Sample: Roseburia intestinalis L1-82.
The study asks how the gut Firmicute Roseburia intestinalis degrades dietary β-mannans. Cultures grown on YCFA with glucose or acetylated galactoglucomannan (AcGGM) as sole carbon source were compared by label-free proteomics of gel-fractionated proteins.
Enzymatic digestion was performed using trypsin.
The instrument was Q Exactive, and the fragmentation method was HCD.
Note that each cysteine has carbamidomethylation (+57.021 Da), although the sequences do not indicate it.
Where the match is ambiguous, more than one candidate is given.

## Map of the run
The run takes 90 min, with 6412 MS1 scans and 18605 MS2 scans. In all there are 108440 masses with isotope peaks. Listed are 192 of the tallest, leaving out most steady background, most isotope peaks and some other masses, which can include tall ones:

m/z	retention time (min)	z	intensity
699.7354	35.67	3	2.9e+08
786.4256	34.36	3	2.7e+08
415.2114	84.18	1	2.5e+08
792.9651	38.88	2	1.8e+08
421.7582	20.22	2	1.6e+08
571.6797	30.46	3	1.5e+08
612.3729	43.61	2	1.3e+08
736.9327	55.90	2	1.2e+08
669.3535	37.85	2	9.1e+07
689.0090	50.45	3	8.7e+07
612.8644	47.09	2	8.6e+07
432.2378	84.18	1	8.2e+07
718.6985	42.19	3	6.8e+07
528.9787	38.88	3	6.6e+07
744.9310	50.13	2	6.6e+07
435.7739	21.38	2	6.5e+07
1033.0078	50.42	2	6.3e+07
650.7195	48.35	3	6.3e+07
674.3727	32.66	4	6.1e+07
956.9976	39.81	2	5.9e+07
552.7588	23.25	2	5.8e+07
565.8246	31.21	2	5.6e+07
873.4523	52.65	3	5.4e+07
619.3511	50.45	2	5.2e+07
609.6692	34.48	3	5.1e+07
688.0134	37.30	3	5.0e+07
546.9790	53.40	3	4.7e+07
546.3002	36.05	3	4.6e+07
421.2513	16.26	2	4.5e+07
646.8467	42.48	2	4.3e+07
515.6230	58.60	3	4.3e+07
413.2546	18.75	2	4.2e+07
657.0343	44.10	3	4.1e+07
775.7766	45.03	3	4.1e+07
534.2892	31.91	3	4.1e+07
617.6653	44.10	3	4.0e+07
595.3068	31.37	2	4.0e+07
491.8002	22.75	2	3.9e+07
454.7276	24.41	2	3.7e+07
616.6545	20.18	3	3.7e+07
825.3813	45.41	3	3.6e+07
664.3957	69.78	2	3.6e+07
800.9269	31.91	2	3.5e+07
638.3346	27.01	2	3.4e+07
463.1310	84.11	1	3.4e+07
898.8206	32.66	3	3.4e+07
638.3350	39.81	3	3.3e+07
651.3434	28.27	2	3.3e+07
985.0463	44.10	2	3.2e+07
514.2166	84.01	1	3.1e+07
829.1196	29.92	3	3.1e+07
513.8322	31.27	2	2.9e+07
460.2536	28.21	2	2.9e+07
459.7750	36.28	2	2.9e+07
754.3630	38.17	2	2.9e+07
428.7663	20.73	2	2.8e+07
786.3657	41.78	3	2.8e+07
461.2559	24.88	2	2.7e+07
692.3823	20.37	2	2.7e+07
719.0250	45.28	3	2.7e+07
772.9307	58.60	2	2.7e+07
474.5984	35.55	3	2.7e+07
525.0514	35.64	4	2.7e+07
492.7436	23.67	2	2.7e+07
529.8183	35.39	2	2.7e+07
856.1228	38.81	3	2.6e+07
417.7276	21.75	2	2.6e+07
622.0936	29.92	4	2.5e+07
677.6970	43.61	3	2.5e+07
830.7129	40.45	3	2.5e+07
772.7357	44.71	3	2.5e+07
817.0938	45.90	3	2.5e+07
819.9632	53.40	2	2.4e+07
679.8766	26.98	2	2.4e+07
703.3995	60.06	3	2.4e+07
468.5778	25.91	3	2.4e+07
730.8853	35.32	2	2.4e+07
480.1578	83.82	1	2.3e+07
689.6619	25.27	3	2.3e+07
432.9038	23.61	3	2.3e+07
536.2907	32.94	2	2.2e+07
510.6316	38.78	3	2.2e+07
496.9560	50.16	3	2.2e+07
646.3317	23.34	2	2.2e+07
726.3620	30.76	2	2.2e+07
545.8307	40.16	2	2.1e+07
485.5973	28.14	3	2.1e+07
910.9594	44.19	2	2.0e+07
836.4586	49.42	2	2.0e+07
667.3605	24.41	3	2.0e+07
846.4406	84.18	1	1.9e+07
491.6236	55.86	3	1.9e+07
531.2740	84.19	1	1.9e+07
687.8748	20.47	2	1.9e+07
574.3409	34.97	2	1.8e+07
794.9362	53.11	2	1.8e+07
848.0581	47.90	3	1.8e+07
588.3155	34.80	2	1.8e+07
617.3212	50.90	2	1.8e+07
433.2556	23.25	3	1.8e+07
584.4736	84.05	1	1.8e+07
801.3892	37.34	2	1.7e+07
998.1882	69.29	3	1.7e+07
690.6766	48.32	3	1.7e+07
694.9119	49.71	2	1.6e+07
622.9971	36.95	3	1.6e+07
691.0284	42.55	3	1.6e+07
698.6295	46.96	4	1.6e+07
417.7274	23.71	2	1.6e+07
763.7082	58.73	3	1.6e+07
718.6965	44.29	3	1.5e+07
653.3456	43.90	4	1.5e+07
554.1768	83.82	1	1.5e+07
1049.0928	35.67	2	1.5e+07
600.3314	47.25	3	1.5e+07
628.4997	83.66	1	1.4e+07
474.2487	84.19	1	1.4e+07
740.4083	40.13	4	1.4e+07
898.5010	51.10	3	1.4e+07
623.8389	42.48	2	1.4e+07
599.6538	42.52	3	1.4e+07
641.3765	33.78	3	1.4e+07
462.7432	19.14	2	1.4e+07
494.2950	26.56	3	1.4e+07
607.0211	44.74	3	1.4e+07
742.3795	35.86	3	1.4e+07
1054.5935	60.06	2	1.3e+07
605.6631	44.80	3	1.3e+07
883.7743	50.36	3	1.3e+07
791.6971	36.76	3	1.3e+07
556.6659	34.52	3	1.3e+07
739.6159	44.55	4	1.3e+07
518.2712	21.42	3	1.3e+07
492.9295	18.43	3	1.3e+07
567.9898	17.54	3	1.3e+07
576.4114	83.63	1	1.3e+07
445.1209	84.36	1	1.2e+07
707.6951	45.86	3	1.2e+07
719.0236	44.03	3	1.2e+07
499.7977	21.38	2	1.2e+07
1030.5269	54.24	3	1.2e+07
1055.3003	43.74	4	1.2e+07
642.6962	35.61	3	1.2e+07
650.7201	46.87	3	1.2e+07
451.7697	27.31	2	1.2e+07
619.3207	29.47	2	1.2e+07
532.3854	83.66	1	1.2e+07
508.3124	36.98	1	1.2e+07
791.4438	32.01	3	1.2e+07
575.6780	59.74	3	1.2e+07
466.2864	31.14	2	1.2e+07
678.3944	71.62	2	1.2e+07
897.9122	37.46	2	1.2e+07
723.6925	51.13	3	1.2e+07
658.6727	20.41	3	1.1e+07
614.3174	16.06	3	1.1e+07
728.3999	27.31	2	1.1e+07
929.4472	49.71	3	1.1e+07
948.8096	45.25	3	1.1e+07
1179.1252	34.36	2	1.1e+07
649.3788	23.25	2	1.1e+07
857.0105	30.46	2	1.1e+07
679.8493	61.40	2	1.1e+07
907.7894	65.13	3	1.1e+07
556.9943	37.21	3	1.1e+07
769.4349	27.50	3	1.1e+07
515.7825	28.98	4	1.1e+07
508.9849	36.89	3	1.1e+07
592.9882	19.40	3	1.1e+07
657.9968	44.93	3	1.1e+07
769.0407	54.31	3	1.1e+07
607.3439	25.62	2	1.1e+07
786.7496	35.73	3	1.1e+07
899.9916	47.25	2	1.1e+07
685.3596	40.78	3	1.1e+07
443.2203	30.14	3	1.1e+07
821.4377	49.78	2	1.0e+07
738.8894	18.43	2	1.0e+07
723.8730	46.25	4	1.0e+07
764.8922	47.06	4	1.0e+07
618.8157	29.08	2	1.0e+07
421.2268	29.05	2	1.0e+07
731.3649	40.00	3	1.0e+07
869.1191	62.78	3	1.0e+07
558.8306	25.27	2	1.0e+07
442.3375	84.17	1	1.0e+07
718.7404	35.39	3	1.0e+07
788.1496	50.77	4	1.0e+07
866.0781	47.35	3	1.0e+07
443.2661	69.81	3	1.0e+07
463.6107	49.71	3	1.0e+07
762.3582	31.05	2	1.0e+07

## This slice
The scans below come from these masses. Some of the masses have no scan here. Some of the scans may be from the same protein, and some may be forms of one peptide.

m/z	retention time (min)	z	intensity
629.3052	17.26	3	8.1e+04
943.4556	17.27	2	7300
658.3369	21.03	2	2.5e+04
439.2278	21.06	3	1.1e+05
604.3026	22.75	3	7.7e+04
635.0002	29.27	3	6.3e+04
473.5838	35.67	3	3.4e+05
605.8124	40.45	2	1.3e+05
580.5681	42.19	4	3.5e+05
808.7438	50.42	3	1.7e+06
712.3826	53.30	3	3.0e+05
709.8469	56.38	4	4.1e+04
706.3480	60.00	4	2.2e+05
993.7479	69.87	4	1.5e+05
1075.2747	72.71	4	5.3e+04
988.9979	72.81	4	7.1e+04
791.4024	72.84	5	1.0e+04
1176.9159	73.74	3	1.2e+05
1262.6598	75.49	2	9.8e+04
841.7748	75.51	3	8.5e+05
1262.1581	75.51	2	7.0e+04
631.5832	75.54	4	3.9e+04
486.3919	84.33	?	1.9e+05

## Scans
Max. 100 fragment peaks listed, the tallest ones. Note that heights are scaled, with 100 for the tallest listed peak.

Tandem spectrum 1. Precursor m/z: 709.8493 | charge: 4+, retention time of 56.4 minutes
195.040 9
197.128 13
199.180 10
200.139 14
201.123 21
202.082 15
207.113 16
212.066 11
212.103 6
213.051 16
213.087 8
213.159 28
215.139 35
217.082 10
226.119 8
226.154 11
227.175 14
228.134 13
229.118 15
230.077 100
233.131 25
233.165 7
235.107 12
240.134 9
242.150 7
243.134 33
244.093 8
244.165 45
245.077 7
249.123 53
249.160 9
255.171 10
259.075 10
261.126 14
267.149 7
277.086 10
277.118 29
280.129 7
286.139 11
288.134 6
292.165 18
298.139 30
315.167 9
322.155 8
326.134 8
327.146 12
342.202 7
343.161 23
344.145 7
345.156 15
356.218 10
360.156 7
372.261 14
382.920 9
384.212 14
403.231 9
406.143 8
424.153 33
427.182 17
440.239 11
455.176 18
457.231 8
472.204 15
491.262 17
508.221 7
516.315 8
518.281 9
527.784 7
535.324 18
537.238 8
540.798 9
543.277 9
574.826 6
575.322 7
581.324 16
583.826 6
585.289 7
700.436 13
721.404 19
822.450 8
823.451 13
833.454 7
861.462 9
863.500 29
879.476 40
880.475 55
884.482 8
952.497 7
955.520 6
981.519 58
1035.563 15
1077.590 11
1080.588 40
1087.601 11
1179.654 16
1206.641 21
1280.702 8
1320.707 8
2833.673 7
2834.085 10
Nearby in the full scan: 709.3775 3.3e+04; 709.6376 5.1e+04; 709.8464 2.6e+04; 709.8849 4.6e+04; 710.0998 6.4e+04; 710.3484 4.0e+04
Annotated peaks: y2 (244.165) | y3 (372.261) | y4 (535.324) | y5 (721.404) | y6 (822.450) | y7 (879.476) | y7++ (440.239) | y9 (1035.563) | y9++ (518.281) | y10++ (574.826) | b2 (277.118) | b3 (424.153) | b4 (537.238) | y2-H2O (226.154) | y7-H2O (861.462) | b3-CH4SO (360.156) | b3-H2O (406.143) | a2 (249.123) | internal LGD (286.139) | internal GVGT (315.167) | internal GTW-H2O (327.146) | internal GDLG (343.161) | internal GTW (345.156) | internal GTWY (508.221) | y10++ isotope (575.322)
Suggested sequence: FEM[+15.9949]ITDMFDKELGDLGVGTWYKPK (confidence 99%)

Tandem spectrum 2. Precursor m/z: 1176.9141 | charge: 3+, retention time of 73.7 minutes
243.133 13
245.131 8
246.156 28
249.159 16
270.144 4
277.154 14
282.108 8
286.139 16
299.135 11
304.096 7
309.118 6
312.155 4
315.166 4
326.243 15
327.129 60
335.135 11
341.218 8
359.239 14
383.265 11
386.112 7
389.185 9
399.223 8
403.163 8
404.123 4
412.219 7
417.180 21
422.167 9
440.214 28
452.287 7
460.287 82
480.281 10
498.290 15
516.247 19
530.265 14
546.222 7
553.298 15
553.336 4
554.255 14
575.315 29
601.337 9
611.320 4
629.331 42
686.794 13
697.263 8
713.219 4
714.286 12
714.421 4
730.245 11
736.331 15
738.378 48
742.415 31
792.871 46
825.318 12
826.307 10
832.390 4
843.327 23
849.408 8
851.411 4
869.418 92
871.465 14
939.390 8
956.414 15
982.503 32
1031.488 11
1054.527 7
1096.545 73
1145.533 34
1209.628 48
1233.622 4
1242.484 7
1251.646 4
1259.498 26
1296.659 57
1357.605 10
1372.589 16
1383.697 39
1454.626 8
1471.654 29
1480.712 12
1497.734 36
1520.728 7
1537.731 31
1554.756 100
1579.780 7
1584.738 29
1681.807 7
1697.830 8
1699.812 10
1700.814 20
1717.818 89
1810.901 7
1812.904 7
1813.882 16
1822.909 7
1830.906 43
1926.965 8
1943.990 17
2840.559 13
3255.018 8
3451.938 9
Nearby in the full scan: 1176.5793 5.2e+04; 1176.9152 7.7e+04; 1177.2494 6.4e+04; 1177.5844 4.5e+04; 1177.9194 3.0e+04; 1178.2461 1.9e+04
Annotated peaks: y2 (246.156) | y3 (359.239) | y4 (460.287) | y5 (575.315) | y6 (738.378) | y7 (869.418) | y8 (982.503) | y9 (1096.545) | y10 (1209.628) | y11 (1296.659) | y12 (1383.697) | y13 (1497.734) | y14 (1554.756) | y15 (1717.818) | y16 (1830.906) | y17 (1943.990) | b3 (326.243) | b4 (383.265) | b5 (498.290) | b6 (629.331) | b7 (742.415) | b8 (871.465) | b9 (1031.488) | b10 (1145.533) | b12 (1357.605) | b13 (1471.654) | b14 (1584.738) | b15 (1697.830) | b16 (1810.901) | y7-H2O (851.411) | y13-NH3 (1480.712) | y14-NH3 (1537.731) | y15-H2O (1699.812) | y16-H2O (1812.904) | y16-NH3 (1813.882) | y17-NH3 (1926.965) | b5-H2O (480.281) | b6-H2O (611.320) | b13-NH3 (1454.626) | a6 (601.337) | a7 (714.421) | internal IE (243.133) | internal MI (245.131) | internal IY-CO (249.159) | internal IY (277.154) | internal IGD (286.139) | internal GDM (304.096) | internal SLN (315.166) | internal NPD (327.129) | internal YGN (335.135) | internal NII (341.218) | internal ECN-H2O (386.112) | internal LIGD (399.223) | internal IEC (403.163) | internal ECN (404.123) | internal IGDM (417.180) | internal YGNS (422.167) | internal PDNI (440.214) | internal PDNII (553.298) | y15-H2O isotope (1700.814)
Suggested sequence: VLIGDMIECNPDNIIIYGNSSLNIMYDTIAR at M+1 (confidence 99%)

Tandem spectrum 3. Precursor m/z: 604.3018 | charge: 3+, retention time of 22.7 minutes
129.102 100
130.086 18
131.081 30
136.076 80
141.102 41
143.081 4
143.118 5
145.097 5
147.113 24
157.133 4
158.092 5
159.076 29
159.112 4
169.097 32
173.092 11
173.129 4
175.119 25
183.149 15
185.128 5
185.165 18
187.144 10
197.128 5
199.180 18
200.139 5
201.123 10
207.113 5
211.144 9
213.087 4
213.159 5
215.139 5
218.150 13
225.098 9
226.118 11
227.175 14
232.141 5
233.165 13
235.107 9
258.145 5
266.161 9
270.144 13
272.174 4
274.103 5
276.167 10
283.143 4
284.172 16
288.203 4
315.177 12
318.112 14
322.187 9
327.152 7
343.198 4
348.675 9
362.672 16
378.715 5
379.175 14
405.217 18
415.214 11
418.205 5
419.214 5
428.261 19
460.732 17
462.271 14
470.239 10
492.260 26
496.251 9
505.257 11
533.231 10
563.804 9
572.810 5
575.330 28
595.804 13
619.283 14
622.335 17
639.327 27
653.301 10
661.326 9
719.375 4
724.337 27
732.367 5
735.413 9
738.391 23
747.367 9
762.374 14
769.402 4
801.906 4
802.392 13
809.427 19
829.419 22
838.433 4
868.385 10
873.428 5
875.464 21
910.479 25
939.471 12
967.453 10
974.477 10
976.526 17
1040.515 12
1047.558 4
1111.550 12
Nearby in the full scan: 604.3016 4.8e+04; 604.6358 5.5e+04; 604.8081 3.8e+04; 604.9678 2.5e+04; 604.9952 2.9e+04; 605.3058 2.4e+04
Annotated peaks: no assignments
Suggested sequence: none found

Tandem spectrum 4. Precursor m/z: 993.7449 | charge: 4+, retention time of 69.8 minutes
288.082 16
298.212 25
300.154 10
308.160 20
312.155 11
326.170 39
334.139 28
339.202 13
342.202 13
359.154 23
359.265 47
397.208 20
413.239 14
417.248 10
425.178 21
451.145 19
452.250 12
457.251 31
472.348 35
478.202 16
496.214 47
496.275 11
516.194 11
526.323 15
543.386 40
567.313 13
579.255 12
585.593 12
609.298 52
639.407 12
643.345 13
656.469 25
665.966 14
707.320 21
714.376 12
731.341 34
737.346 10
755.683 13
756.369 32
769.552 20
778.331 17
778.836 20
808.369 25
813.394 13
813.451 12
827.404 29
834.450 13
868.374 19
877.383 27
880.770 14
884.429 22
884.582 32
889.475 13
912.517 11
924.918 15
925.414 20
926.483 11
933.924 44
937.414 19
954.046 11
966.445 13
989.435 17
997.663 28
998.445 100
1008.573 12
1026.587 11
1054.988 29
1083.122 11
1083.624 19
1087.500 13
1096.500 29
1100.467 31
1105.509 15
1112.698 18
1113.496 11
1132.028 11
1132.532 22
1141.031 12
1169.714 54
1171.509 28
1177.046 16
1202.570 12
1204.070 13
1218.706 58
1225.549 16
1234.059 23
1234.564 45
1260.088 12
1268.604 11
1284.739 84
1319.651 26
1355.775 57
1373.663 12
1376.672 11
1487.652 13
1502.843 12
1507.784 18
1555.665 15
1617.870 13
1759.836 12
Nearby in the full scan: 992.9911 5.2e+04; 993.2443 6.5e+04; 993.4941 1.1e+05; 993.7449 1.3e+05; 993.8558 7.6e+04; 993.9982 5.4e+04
Annotated peaks: y3 (359.265) | y4 (472.348) | y5 (543.386) | y6 (656.469) | y7 (769.552) | y8 (884.582) | y9 (997.663) | y10 (1112.698) | y11 (1169.714) | y12 (1284.739) | y13 (1355.775) | y14 (1502.843) | y15 (1617.870) | b4 (425.178) | b5 (496.214) | b6 (609.298) | b7 (756.369) | b8 (827.404) | b9 (884.429) | b12 (1113.496) | b16 (1555.665) | b16++ (778.331) | b18++ (877.383) | b19++ (933.924) | b20++ (998.445) | b20+++ (665.966) | b21++ (1054.988) | b22++ (1105.509) | b22+++ (737.346) | b23++ (1141.031) | b25++ (1234.059) | b5-H2O (478.202) | b18-H2O++ (868.374) | b19-H2O++ (924.918) | b20-H2O++ (989.435) | b22-H2O++ (1096.500) | b23-H2O++ (1132.028) | internal DGD (288.082) | internal ILA (298.212) | internal ADF (334.139) | internal LDI (342.202) | internal TAAD (359.154) | internal DILA (413.239) | b16++ isotope (778.836) | b19-H2O++ isotope (925.414) | b23-H2O++ isotope (1132.532) | b25++ isotope (1234.564)
Suggested sequence: EASHALFAGGGDSAHM[+15.9949]PTLELTAADFADGDLDILALLVK at M+3 (confidence 98%)

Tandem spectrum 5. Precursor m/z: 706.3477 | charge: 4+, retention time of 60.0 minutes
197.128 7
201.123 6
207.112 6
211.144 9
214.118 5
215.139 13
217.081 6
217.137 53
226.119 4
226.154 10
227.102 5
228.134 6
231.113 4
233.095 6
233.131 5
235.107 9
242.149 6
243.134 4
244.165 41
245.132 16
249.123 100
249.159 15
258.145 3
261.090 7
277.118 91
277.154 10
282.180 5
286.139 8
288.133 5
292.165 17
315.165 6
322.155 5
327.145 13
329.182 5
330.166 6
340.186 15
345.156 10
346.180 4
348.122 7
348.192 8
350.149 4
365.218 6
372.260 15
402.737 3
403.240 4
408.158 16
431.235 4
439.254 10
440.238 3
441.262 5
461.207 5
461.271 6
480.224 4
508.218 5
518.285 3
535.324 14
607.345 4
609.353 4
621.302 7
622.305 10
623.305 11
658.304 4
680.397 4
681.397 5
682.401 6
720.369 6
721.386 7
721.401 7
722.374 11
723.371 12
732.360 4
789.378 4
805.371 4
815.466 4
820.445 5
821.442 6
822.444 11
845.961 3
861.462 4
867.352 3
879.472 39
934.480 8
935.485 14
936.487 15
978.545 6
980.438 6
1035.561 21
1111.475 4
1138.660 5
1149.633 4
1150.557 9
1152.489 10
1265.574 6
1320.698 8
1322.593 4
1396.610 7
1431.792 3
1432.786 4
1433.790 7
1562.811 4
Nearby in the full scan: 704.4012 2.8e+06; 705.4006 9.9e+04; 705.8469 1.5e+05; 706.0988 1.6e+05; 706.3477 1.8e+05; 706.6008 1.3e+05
Annotated peaks: y2 (244.165) | y3 (372.260) | y4 (535.324) | y5 (721.401) | y6 (822.444) | y7 (879.472) | y7++ (440.238) | y8 (978.545) | y9 (1035.561) | y9++ (518.285) | y12 (1320.698) | y13 (1433.790) | y14 (1562.811) | y15++ (845.961) | y20++ (1150.557) | b2 (277.118) | b3 (408.158) | y2-H2O (226.154) | y7-H2O (861.462) | y7-H2O++ (431.235) | a2 (249.123) | internal IT-H2O (197.128) | internal GVG (214.118) | internal IT (215.139) | internal TD (217.081) | internal MI-CO (217.137) | internal EM-CO (233.095) | internal EL (243.134) | internal MI (245.132) | internal KE (258.145) | internal EM (261.090) | internal LGD (286.139) | internal TW (288.133) | internal YK (292.165) | internal GVGT (315.165) | internal WY-CO (322.155) | internal GTW-H2O (327.145) | internal ITD (330.166) | internal GTW (345.156) | internal MIT (346.180) | internal TDM (348.122) | internal WY (350.149) | internal MITD (461.207) | internal GTWY (508.218)
Suggested sequence: FEMITDMFDKELGDLGVGTWYKPK at M+2 (confidence 99%)

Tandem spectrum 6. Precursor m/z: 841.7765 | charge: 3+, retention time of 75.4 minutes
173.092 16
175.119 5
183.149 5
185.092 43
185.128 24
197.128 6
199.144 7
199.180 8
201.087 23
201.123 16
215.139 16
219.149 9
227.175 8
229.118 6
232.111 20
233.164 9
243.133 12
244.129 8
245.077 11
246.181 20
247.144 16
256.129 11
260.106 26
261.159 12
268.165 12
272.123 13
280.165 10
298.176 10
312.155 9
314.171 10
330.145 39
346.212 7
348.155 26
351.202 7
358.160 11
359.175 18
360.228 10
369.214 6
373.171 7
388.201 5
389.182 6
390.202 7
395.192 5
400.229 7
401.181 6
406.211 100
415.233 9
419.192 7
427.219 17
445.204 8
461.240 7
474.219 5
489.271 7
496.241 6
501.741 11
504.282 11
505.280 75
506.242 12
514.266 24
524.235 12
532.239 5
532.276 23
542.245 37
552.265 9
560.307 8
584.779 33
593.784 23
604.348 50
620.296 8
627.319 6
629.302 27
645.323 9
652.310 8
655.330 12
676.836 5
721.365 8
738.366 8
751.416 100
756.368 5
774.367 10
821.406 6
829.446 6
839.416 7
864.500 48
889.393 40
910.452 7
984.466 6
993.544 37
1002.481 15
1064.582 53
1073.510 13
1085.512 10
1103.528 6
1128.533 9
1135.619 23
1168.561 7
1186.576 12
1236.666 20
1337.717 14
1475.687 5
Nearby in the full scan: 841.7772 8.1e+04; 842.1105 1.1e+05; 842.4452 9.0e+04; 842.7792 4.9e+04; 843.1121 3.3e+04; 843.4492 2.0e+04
Annotated peaks: y2 (246.181) | y3 (406.211) | y4 (505.280) | y5 (604.348) | y6 (751.416) | y7 (864.500) | y8 (993.544) | y9 (1064.582) | y10 (1135.619) | y11 (1236.666) | y12 (1337.717) | b2 (185.128) | b4 (369.214) | b5 (532.276) | b8 (829.446) | b10 (1073.510) | y3-H2O (388.201) | y3-NH3 (389.182) | y15-NH3++ (839.416) | b4-H2O (351.202) | b5-H2O (514.266) | a5 (504.282) | internal TA (173.092) | internal PS (185.092) | internal LT-H2O (197.128) | internal VV (199.144) | internal AE (201.087) | internal SL (201.123) | internal LT (215.139) | internal FV-CO (219.149) | internal DL (229.118) | internal VC-CO (232.111) | internal IF-CO (233.164) | internal LE (243.133) | internal TAA (244.129) | internal ED (245.077) | internal FV (247.144) | internal APS (256.129) | internal VC (260.106) | internal IF (261.159) | internal AAE (272.123) | internal PSL-H2O (280.165) | internal PSL (298.176) | internal AEI (314.171) | internal PSY-H2O (330.145) | internal FVV (346.212) | internal PSY (348.155) | internal LED (358.160) | internal VVC (359.175) | internal IFV (360.228) | internal TAAE (373.171) | internal EIF (390.202) | internal APSY (419.192) | internal PSLE (427.219) | internal YPSL (461.240) | internal EIFV (489.271) | internal FVVC (506.242) | internal PSYPS (532.239) | internal PSLED (542.245) | internal PSYPSL (645.323) | internal PSLEDL (655.330)
Suggested sequence: IAPSYPSLEDLTTAAEIFVVCVK (confidence 99%)

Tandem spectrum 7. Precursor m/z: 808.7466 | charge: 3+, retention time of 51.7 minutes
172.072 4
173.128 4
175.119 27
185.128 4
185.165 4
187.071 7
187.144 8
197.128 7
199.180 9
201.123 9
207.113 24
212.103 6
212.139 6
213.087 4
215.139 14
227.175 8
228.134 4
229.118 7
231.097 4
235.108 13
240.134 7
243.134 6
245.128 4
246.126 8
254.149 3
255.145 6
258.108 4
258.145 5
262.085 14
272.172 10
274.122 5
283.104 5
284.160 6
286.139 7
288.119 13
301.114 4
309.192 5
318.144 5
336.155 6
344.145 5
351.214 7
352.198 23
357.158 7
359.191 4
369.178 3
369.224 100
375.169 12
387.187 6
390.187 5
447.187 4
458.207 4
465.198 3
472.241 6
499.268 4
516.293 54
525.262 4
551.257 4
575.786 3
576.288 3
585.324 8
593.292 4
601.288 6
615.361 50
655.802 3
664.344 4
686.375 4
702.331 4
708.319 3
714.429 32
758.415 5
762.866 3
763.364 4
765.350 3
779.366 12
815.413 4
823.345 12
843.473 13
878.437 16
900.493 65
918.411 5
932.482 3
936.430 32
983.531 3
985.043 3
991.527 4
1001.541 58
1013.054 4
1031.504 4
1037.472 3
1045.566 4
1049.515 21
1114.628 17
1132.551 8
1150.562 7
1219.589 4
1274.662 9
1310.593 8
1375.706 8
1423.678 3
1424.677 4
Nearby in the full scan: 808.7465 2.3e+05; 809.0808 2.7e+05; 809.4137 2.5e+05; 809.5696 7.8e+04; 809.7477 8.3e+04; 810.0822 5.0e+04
Annotated peaks: no assignments
Suggested sequence: none found

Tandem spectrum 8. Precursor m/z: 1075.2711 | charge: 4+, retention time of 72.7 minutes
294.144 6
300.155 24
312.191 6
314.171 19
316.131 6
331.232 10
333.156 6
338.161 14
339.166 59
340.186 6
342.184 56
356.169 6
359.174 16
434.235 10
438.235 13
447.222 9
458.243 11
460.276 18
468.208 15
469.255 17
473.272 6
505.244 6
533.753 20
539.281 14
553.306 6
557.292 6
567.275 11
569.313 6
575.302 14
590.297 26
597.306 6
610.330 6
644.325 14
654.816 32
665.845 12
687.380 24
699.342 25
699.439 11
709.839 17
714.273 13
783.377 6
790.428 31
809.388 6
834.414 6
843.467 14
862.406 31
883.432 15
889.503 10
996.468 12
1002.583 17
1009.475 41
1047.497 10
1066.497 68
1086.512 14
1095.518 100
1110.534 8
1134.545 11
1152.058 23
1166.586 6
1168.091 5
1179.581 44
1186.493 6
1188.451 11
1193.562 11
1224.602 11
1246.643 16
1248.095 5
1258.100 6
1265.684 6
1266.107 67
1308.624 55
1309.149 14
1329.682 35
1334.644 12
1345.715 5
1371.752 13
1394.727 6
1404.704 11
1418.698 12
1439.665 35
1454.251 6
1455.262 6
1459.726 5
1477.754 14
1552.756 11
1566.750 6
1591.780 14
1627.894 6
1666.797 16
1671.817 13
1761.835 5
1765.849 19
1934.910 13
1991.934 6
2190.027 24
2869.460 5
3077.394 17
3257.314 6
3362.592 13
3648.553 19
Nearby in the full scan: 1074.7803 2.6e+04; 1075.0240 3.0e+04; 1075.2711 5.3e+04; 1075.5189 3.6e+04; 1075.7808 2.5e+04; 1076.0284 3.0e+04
Annotated peaks: y3 (331.232) | y4 (460.276) | y5 (575.302) | y7 (790.428) | y8 (889.503) | y9 (1002.583) | y11 (1246.643) | y12 (1345.715) | y14 (1591.780) | y17 (1934.910) | y18 (1991.934) | y18++ (996.468) | y20 (2190.027) | y20++ (1095.518) | y21++ (1152.058) | y23++ (1266.107) | b3 (356.169) | b4 (469.255) | b6 (699.342) | b7 (862.406) | b8 (1009.475) | b8++ (505.244) | b9 (1066.497) | b9++ (533.753) | b10 (1179.581) | b10++ (590.297) | b11 (1308.624) | b11++ (654.816) | b12 (1439.665) | b13 (1552.756) | b14 (1666.797) | b15 (1765.849) | b15++ (883.432) | y5-H2O (557.292) | y13-NH3 (1459.726) | y20-H2O++ (1086.512) | b3-H2O (338.161) | a7 (834.414) | internal GIE (300.155) | internal LPT (312.191) | internal EAI (314.171) | internal PML (342.184) | internal MIN (359.174) | internal FGIE (447.222) | internal MINV (458.243) | internal PTGPD (468.208) | internal PMLPTG (597.306)
Suggested sequence: HFAITEYFGIEMINVPMLPTGPDMDMVEDLVSKDEAIK at M+2 (confidence 99%)

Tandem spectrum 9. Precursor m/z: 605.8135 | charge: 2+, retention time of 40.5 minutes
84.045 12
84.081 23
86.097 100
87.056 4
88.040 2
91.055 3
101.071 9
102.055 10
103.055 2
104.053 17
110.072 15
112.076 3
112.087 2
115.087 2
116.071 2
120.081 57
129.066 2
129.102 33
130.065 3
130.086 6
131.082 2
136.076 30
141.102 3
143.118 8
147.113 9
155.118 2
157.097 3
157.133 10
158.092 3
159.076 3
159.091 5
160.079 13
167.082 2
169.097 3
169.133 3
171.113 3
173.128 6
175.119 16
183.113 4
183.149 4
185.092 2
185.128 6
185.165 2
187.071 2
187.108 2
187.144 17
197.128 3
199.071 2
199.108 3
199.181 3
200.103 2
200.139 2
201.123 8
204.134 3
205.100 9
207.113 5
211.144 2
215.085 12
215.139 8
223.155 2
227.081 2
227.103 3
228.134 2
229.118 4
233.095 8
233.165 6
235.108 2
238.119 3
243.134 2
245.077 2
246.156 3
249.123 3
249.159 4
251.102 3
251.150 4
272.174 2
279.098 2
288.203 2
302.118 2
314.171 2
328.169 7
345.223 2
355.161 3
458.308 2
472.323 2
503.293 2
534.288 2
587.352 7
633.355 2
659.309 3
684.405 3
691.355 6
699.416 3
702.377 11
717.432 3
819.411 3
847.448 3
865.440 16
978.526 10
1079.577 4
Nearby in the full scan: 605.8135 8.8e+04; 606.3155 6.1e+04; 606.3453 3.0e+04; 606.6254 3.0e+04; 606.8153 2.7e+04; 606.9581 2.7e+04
Annotated peaks: y1 (175.119) | y2 (246.156) | y3 (345.223) | y4 (458.308) | y5 (587.352) | y6 (702.377) | y7 (865.440) | y8 (978.526) | y9 (1079.577) | b2 (233.095) | y1-NH3 (158.092) | b2-H2O (215.085) | b3-H2O (328.169) | a2 (205.100) | imm(E-H2O) (84.045) | imm(L/I) (86.097) | imm(D) (88.040) | imm(E) (102.055) | imm(M) (104.053) | imm(R-NH3) (112.087) | imm(Y) (136.076)
Suggested sequence: MTLYDELVAR (confidence 99%)

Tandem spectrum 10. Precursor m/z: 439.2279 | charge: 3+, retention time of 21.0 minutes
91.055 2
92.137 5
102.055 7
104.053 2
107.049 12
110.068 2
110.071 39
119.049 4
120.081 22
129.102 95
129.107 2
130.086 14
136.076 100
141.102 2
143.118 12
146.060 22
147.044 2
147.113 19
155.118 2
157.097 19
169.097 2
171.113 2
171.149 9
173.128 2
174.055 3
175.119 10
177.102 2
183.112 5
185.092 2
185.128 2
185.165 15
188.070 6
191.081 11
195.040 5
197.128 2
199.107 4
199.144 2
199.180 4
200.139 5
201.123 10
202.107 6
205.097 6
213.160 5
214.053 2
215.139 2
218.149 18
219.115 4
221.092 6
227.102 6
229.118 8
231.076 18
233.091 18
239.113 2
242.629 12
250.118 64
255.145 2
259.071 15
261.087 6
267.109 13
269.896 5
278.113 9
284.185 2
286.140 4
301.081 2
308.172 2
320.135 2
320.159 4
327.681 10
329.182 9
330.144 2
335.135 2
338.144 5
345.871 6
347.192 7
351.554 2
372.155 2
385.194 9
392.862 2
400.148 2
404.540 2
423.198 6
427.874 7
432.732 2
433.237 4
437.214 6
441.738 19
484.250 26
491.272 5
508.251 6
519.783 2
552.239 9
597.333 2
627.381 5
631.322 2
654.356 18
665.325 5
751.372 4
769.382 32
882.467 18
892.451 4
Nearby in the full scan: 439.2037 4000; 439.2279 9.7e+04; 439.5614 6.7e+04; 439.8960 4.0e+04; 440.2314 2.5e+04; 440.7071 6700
Annotated peaks: y1 (147.113) | y2 (218.149) | y3 (347.192) | y4 (484.250) | y4++ (242.629) | y5 (597.333) | y6 (654.356) | y6++ (327.681) | y7 (769.382) | y7++ (385.194) | y8 (882.467) | y8++ (441.738) | y9++ (491.272) | y10++ (519.783) | b2 (278.113) | b3 (335.135) | y1-H2O (129.102) | y1-NH3 (130.086) | y2-H2O (200.139) | y2-NH3 (201.123) | y3-H2O (329.182) | y7-H2O (751.372) | y8-H2O++ (432.732) | b2-NH3 (261.087) | a2 (250.118) | internal GI-CO (143.118) | internal GV (157.097) | internal GI (171.113) | internal VL-CO (185.165) | internal VL (213.160) | internal YG (221.092) | internal LD (229.118) | internal HE-CO (239.113) | internal HE (267.109) | internal LDG (286.140) | internal GIH (308.172) | internal HEA-H2O (320.135) | internal YGV (320.159) | internal HEA (338.144) | internal DGIH (423.198) | internal GIHE (437.214) | imm(E) (102.055) | imm(H) (110.071) | imm(Y) (136.076)
Suggested sequence: NYGVLDGIHEAK (confidence 99%)

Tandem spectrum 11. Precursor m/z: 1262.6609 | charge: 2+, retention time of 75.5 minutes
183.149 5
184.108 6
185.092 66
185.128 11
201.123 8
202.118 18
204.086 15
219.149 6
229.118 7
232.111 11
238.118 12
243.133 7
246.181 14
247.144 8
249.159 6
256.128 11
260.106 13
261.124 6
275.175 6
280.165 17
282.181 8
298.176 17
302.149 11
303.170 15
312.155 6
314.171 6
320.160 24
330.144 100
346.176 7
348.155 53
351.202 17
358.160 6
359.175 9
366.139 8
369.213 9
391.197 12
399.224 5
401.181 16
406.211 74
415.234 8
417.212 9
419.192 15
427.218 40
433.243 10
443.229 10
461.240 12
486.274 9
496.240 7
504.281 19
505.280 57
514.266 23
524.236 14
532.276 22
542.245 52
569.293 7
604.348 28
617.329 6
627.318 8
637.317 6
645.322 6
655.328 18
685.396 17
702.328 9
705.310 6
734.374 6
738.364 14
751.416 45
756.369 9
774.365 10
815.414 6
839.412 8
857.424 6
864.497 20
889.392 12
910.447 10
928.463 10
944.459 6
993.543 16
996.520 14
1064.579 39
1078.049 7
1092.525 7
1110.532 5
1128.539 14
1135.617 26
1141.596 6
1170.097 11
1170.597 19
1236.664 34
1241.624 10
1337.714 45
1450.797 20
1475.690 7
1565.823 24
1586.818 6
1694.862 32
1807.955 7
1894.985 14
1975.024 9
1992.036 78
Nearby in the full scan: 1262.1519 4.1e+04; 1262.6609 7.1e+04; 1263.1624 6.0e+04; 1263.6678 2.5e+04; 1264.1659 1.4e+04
Annotated peaks: y2 (246.181) | y3 (406.211) | y4 (505.280) | y5 (604.348) | y6 (751.416) | y7 (864.497) | y8 (993.543) | y9 (1064.579) | y10 (1135.617) | y11 (1236.664) | y12 (1337.714) | y13 (1450.797) | y14 (1565.823) | y15 (1694.862) | y16 (1807.955) | y17 (1894.985) | y18 (1992.036) | y18++ (996.520) | y19++ (1078.049) | y21++ (1170.097) | b2 (185.128) | b3 (282.181) | b4 (369.213) | b5 (532.276) | y18-NH3 (1975.024) | b4-H2O (351.202) | b5-H2O (514.266) | a5 (504.281) | internal PS (185.092) | internal SL (201.123) | internal FV-CO (219.149) | internal DL (229.118) | internal VC-CO (232.111) | internal APS-H2O (238.118) | internal LE (243.133) | internal FV (247.144) | internal APS (256.128) | internal VC (260.106) | internal YP (261.124) | internal PSL-H2O (280.165) | internal PSL (298.176) | internal AEI (314.171) | internal PSY-H2O (330.144) | internal PSY (348.155) | internal LED (358.160) | internal VVC (359.175) | internal APSY (419.192) | internal PSLE (427.218) | internal YPSL (461.240) | internal PSLED (542.245) | internal PSYPSL (645.322) | internal PSLEDL (655.328) | y21++ isotope (1170.597)
Suggested sequence: IAPSYPSLEDLTTAAEIFVVCVK at M+1 (confidence 99%)

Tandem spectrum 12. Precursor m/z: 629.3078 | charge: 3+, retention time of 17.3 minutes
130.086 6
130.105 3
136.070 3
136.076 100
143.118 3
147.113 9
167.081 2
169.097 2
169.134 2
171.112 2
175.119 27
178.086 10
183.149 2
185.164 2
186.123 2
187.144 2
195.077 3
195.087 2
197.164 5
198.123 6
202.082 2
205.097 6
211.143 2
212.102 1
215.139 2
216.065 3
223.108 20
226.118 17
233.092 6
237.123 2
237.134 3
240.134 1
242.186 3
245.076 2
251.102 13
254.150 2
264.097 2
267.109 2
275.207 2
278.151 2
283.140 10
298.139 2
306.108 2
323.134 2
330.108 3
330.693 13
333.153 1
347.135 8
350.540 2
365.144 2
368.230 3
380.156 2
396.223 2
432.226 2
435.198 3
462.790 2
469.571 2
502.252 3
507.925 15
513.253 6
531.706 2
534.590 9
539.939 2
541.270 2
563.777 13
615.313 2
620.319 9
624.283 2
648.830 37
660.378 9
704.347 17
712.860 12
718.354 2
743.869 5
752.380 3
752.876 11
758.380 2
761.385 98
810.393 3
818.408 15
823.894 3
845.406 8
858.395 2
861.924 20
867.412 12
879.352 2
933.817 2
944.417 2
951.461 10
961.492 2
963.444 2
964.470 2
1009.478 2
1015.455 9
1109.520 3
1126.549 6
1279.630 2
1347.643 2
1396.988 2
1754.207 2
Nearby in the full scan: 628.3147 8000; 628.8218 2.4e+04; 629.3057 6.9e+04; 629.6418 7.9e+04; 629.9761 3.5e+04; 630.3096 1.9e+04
Annotated peaks: y1 (175.119) | y5 (660.378) | y5++ (330.693) | y8++ (513.253) | y9 (1126.549) | y9++ (563.777) | y10++ (620.319) | y11++ (648.830) | y12++ (712.860) | y13++ (761.385) | y13+++ (507.925) | y14++ (818.408) | y15++ (861.924) | b2 (251.102) | b3 (365.144) | y6-NH3 (758.380) | y7-NH3 (845.406) | y9-NH3 (1109.520) | y11-NH3 (1279.630) | y12-NH3++ (704.347) | y13-H2O++ (752.380) | y13-NH3++ (752.876) | b2-H2O (233.092) | b3-H2O (347.135) | a2 (223.108) | internal GI-CO (143.118) | internal GI (171.112) | internal IT-CO (187.144) | internal PQ-CO (198.123) | internal SN (202.082) | internal NP (212.102) | internal IT (215.139) | internal PQ (226.118) | internal DE (245.076) | internal PQG (283.140) | internal PQGI (396.223) | imm(Y) (136.076)
Suggested sequence: YSNPQGITYSDETVRR (confidence 99%)

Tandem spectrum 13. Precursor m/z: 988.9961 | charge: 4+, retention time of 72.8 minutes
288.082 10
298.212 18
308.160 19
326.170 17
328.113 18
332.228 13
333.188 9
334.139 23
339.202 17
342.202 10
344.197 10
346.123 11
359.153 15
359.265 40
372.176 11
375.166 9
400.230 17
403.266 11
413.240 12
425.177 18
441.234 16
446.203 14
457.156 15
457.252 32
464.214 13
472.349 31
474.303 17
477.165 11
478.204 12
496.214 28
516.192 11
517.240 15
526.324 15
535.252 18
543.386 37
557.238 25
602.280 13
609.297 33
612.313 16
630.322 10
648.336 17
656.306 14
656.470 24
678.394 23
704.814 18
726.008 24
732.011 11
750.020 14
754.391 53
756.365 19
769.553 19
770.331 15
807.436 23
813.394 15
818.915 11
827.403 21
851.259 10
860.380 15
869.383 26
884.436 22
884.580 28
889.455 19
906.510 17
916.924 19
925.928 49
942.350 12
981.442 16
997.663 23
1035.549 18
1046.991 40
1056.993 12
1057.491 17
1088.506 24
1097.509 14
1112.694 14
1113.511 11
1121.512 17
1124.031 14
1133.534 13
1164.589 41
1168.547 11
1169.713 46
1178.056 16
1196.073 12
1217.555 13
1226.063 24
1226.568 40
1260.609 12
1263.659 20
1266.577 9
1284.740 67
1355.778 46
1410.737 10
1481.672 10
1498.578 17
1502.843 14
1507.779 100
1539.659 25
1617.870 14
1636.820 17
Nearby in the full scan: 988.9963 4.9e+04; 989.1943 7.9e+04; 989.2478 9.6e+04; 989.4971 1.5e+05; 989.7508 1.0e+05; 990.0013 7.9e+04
Annotated peaks: y3 (359.265) | y4 (472.349) | y5 (543.386) | y6 (656.470) | y7 (769.553) | y8 (884.580) | y9 (997.663) | y10 (1112.694) | y11 (1169.713) | y12 (1284.740) | y13 (1355.778) | y13++ (678.394) | y14 (1502.843) | y15 (1617.870) | b4 (425.177) | b5 (496.214) | b6 (609.297) | b7 (756.365) | b8 (827.403) | b15++ (704.814) | b16 (1539.659) | b16++ (770.331) | b18++ (869.383) | b19++ (925.928) | b21++ (1046.991) | b22++ (1097.509) | b22+++ (732.011) | b24++ (1168.547) | b25++ (1226.063) | b5-H2O (478.204) | b18-H2O++ (860.380) | b19-H2O++ (916.924) | b20-H2O++ (981.442) | b22-H2O++ (1088.506) | b23-H2O++ (1124.031) | internal DGD (288.082) | internal ILA (298.212) | internal ADF (334.139) | internal LDI (342.202) | internal TAAD (359.153) | internal DILA (413.240) | internal PTLE (441.234) | b25++ isotope (1226.568)
Suggested sequence: EASHALFAGGGDSAHMPTLELTAADFADGDLDILALLVK (confidence 99%)

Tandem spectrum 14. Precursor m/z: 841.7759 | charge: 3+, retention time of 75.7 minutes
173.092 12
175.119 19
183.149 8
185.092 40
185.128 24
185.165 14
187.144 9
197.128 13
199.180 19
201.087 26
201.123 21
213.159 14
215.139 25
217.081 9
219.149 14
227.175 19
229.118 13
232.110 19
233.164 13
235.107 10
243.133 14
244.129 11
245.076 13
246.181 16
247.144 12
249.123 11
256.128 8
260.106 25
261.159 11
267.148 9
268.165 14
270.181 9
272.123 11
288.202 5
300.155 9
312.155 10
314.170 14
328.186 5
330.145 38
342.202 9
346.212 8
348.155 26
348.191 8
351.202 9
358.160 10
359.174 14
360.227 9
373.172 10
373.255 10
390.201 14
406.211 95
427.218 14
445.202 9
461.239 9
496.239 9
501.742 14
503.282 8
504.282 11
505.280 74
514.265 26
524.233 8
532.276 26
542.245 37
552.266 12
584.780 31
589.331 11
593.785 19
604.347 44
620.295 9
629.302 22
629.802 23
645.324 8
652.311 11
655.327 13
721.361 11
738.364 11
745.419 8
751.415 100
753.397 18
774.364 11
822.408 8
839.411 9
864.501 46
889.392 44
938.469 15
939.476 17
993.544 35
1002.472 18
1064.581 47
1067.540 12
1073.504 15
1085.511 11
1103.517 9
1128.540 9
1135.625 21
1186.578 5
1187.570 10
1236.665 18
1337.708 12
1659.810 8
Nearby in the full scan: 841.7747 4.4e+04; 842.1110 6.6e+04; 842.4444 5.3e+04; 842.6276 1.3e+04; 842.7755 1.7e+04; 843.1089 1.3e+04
Same precursor as scan 6 and at about the same time. The peaks in common include scan 6's y5, y6, y7, y8, y9, y10, y11 and y12.
Annotated peaks: y2 (246.181) | y3 (406.211) | y4 (505.280) | y5 (604.347) | y6 (751.415) | y7 (864.501) | y8 (993.544) | y9 (1064.581) | y10 (1135.625) | y11 (1236.665) | y12 (1337.708) | b2 (185.128) | b5 (532.276) | b16 (1659.810) | y17-NH3++ (939.476) | b4-H2O (351.202) | b5-H2O (514.265) | a5 (504.282) | internal TAA (244.129) | internal APS (256.128) | internal AAE (272.123) | internal AEI (314.170) | internal PSY-H2O (330.145) | internal FVV (346.212) | internal PSY (348.155) | internal LED (358.160) | internal VVC (359.174) | internal IFV (360.227) | internal TAAE (373.172) | internal EIF (390.201) | internal PSLE (427.218) | internal YPSL (461.239) | internal PSLED (542.245) | internal PSYPSL (645.324) | internal PSLEDL (655.327)
Suggested sequence: IAPSYPSLEDLTTAAEIFVVCVK (confidence 99%)

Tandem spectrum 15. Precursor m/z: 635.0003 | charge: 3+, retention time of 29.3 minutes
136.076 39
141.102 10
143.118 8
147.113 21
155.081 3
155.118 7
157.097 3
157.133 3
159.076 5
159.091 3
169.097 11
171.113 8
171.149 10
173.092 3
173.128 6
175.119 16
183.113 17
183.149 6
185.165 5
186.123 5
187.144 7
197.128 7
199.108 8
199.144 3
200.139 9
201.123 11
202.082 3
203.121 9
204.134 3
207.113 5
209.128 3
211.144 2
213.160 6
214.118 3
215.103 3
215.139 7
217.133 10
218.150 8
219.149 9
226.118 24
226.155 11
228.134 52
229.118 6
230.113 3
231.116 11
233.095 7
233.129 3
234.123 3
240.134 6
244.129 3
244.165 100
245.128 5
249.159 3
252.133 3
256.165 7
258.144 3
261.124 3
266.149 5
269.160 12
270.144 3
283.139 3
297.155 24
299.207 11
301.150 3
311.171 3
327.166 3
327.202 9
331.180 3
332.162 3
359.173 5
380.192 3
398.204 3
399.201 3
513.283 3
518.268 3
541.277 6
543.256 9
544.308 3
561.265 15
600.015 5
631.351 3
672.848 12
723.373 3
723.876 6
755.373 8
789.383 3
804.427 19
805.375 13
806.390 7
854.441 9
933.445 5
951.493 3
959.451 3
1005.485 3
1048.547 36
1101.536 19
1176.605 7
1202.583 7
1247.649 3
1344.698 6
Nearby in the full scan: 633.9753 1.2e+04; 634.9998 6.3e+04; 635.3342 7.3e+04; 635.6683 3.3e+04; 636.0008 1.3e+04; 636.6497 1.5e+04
Annotated peaks: y1 (147.113) | y2 (244.165) | y5 (544.308) | y7 (804.427) | y8 (951.493) | y9 (1048.547) | y11 (1176.605) | y12 (1247.649) | y13 (1344.698) | y13++ (672.848) | y14++ (723.373) | b3 (228.134) | b4 (327.202) | y2-H2O (226.155) | b6-H2O (541.277) | a3 (200.139) | a4 (299.207) | internal PAG (226.118) | internal TPA-H2O (252.133) | internal GVV (256.165) | internal TPA (270.144) | internal PAGA (297.155) | internal GKD (301.150) | internal TPAG (327.166) | internal VMT (332.162) | internal GKDP (398.204) | internal PYGKD (561.265) | imm(Y) (136.076) | y14++ isotope (723.876)
Suggested sequence: AGVVMTPAGAPFPYGKDPK (confidence 99%)

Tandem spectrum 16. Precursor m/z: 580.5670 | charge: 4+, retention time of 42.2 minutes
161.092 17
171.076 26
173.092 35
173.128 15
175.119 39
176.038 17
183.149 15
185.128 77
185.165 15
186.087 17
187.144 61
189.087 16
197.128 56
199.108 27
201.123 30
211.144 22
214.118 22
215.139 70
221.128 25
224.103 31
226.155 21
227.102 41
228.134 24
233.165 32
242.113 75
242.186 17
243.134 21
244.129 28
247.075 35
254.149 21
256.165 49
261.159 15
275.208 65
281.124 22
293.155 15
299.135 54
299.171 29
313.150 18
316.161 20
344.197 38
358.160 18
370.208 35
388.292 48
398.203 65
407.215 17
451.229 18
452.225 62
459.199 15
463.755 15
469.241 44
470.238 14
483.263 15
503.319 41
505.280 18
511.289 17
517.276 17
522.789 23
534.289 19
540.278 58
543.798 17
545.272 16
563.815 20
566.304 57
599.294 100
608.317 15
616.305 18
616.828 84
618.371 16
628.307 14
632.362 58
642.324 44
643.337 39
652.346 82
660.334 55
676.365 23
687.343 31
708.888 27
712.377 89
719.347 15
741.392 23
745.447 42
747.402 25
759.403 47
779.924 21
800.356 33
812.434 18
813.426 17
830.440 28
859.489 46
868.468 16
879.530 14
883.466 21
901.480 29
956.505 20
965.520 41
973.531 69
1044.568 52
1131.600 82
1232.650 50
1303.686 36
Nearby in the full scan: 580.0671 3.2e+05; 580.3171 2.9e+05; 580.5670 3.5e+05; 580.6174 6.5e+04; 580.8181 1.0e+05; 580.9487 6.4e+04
Annotated peaks: y2 (275.208) | y3 (388.292) | y4 (503.319) | y5 (632.362) | y6 (745.447) | y7 (859.489) | y8 (973.531) | y9 (1044.568) | y9++ (522.789) | y10 (1131.600) | y10++ (566.304) | y11 (1232.650) | y11++ (616.828) | y12 (1303.686) | y12++ (652.346) | y13++ (708.888) | y15++ (779.924) | b2 (215.139) | b7 (660.334) | b8 (759.403) | b9 (830.440) | b10 (901.480) | y8-NH3 (956.505) | y11-NH3++ (608.317) | y12-H2O++ (643.337) | b2-H2O (197.128) | b3-H2O (344.197) | b7-H2O (642.324) | b8-H2O (741.392) | b9-H2O (812.434) | b10-H2O (883.466) | a2 (187.144) | internal TS-CO (161.092) | internal TS-H2O (171.076) | internal AT (173.092) | internal AI (185.128) | internal AN (186.087) | internal TS (189.087) | internal PGS-H2O (224.103) | internal NL (228.134) | internal PGS (242.113) | internal IK (242.186) | internal LE (243.134) | internal SGV (244.129) | internal AAI (256.165) | internal PGSG (299.135) | internal GVAA (299.171) | internal LED (358.160) | internal PGSGV (398.203) | internal PGSGVA (469.241)
Suggested sequence: ITFPGSGVAAIATSANNLEDIKK at M+2 (confidence 99%)

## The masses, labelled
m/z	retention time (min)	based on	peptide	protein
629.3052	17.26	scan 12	YSNPQGITYSDETVRR	Aminotransferase/MSMEI_6121 (C7G766)
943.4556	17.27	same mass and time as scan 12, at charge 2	YSNPQGITYSDETVRR	Aminotransferase/MSMEI_6121 (C7G766)
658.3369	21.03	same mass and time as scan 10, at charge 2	NYGVLDGIHEAK	Aminotransferase/MSMEI_6121 (C7G766)
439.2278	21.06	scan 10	NYGVLDGIHEAK	Aminotransferase/MSMEI_6121 (C7G766)
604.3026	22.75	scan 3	unknown	-
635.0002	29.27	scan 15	AGVVMTPAGAPFPYGKDPK	Aminotransferase/MSMEI_6121 (C7G766)
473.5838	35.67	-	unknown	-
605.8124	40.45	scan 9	MTLYDELVAR	tyrS
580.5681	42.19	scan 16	ITFPGSGVAAIATSANNLEDIKK at M+2	Aminotransferase/MSMEI_6121 (C7G766)
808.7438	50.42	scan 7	unknown	-
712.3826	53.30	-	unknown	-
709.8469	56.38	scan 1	FEM[+15.9949]ITDMFDKELGDLGVGTWYKPK	Aminotransferase/MSMEI_6121 (C7G766)
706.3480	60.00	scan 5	FEMITDMFDKELGDLGVGTWYKPK at M+2	Aminotransferase/MSMEI_6121 (C7G766)
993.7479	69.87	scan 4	EASHALFAGGGDSAHM[+15.9949]PTLELTAADFADGDLDILALLVK at M+3	tyrS
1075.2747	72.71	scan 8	HFAITEYFGIEMINVPMLPTGPDMDMVEDLVSKDEAIK at M+2	Aminotransferase/MSMEI_6121 (C7G766)
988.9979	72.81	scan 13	EASHALFAGGGDSAHMPTLELTAADFADGDLDILALLVK	tyrS
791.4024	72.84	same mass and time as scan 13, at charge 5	EASHALFAGGGDSAHMPTLELTAADFADGDLDILALLVK	tyrS
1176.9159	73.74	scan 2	VLIGDMIECNPDNIIIYGNSSLNIMYDTIAR at M+1	Aminotransferase/MSMEI_6121 (C7G766)
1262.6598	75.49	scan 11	IAPSYPSLEDLTTAAEIFVVCVK at M+1	Aminotransferase/MSMEI_6121 (C7G766)
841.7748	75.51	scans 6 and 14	IAPSYPSLEDLTTAAEIFVVCVK	Aminotransferase/MSMEI_6121 (C7G766)
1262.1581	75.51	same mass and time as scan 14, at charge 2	IAPSYPSLEDLTTAAEIFVVCVK	Aminotransferase/MSMEI_6121 (C7G766)
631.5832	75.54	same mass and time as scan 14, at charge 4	IAPSYPSLEDLTTAAEIFVVCVK	Aminotransferase/MSMEI_6121 (C7G766)
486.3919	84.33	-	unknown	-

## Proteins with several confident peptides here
- Scans 1, 2, 5, 6, 8, 10, 11, 12, 14, 15 and 16: 8 peptides of Aminotransferase/MSMEI_6121 (RIL182_03212, C7G766). These scans cover residues 71-113, 143-180, 188-203, 260-282, 324-347, 371-389 and 395-417 of its 428 residues.
- Scans 4, 9 and 13: 2 peptides of Tyrosine--tRNA ligase (tyrS, C7GAW9). These scans cover residues 1-10 and 312-350 of its 408 residues.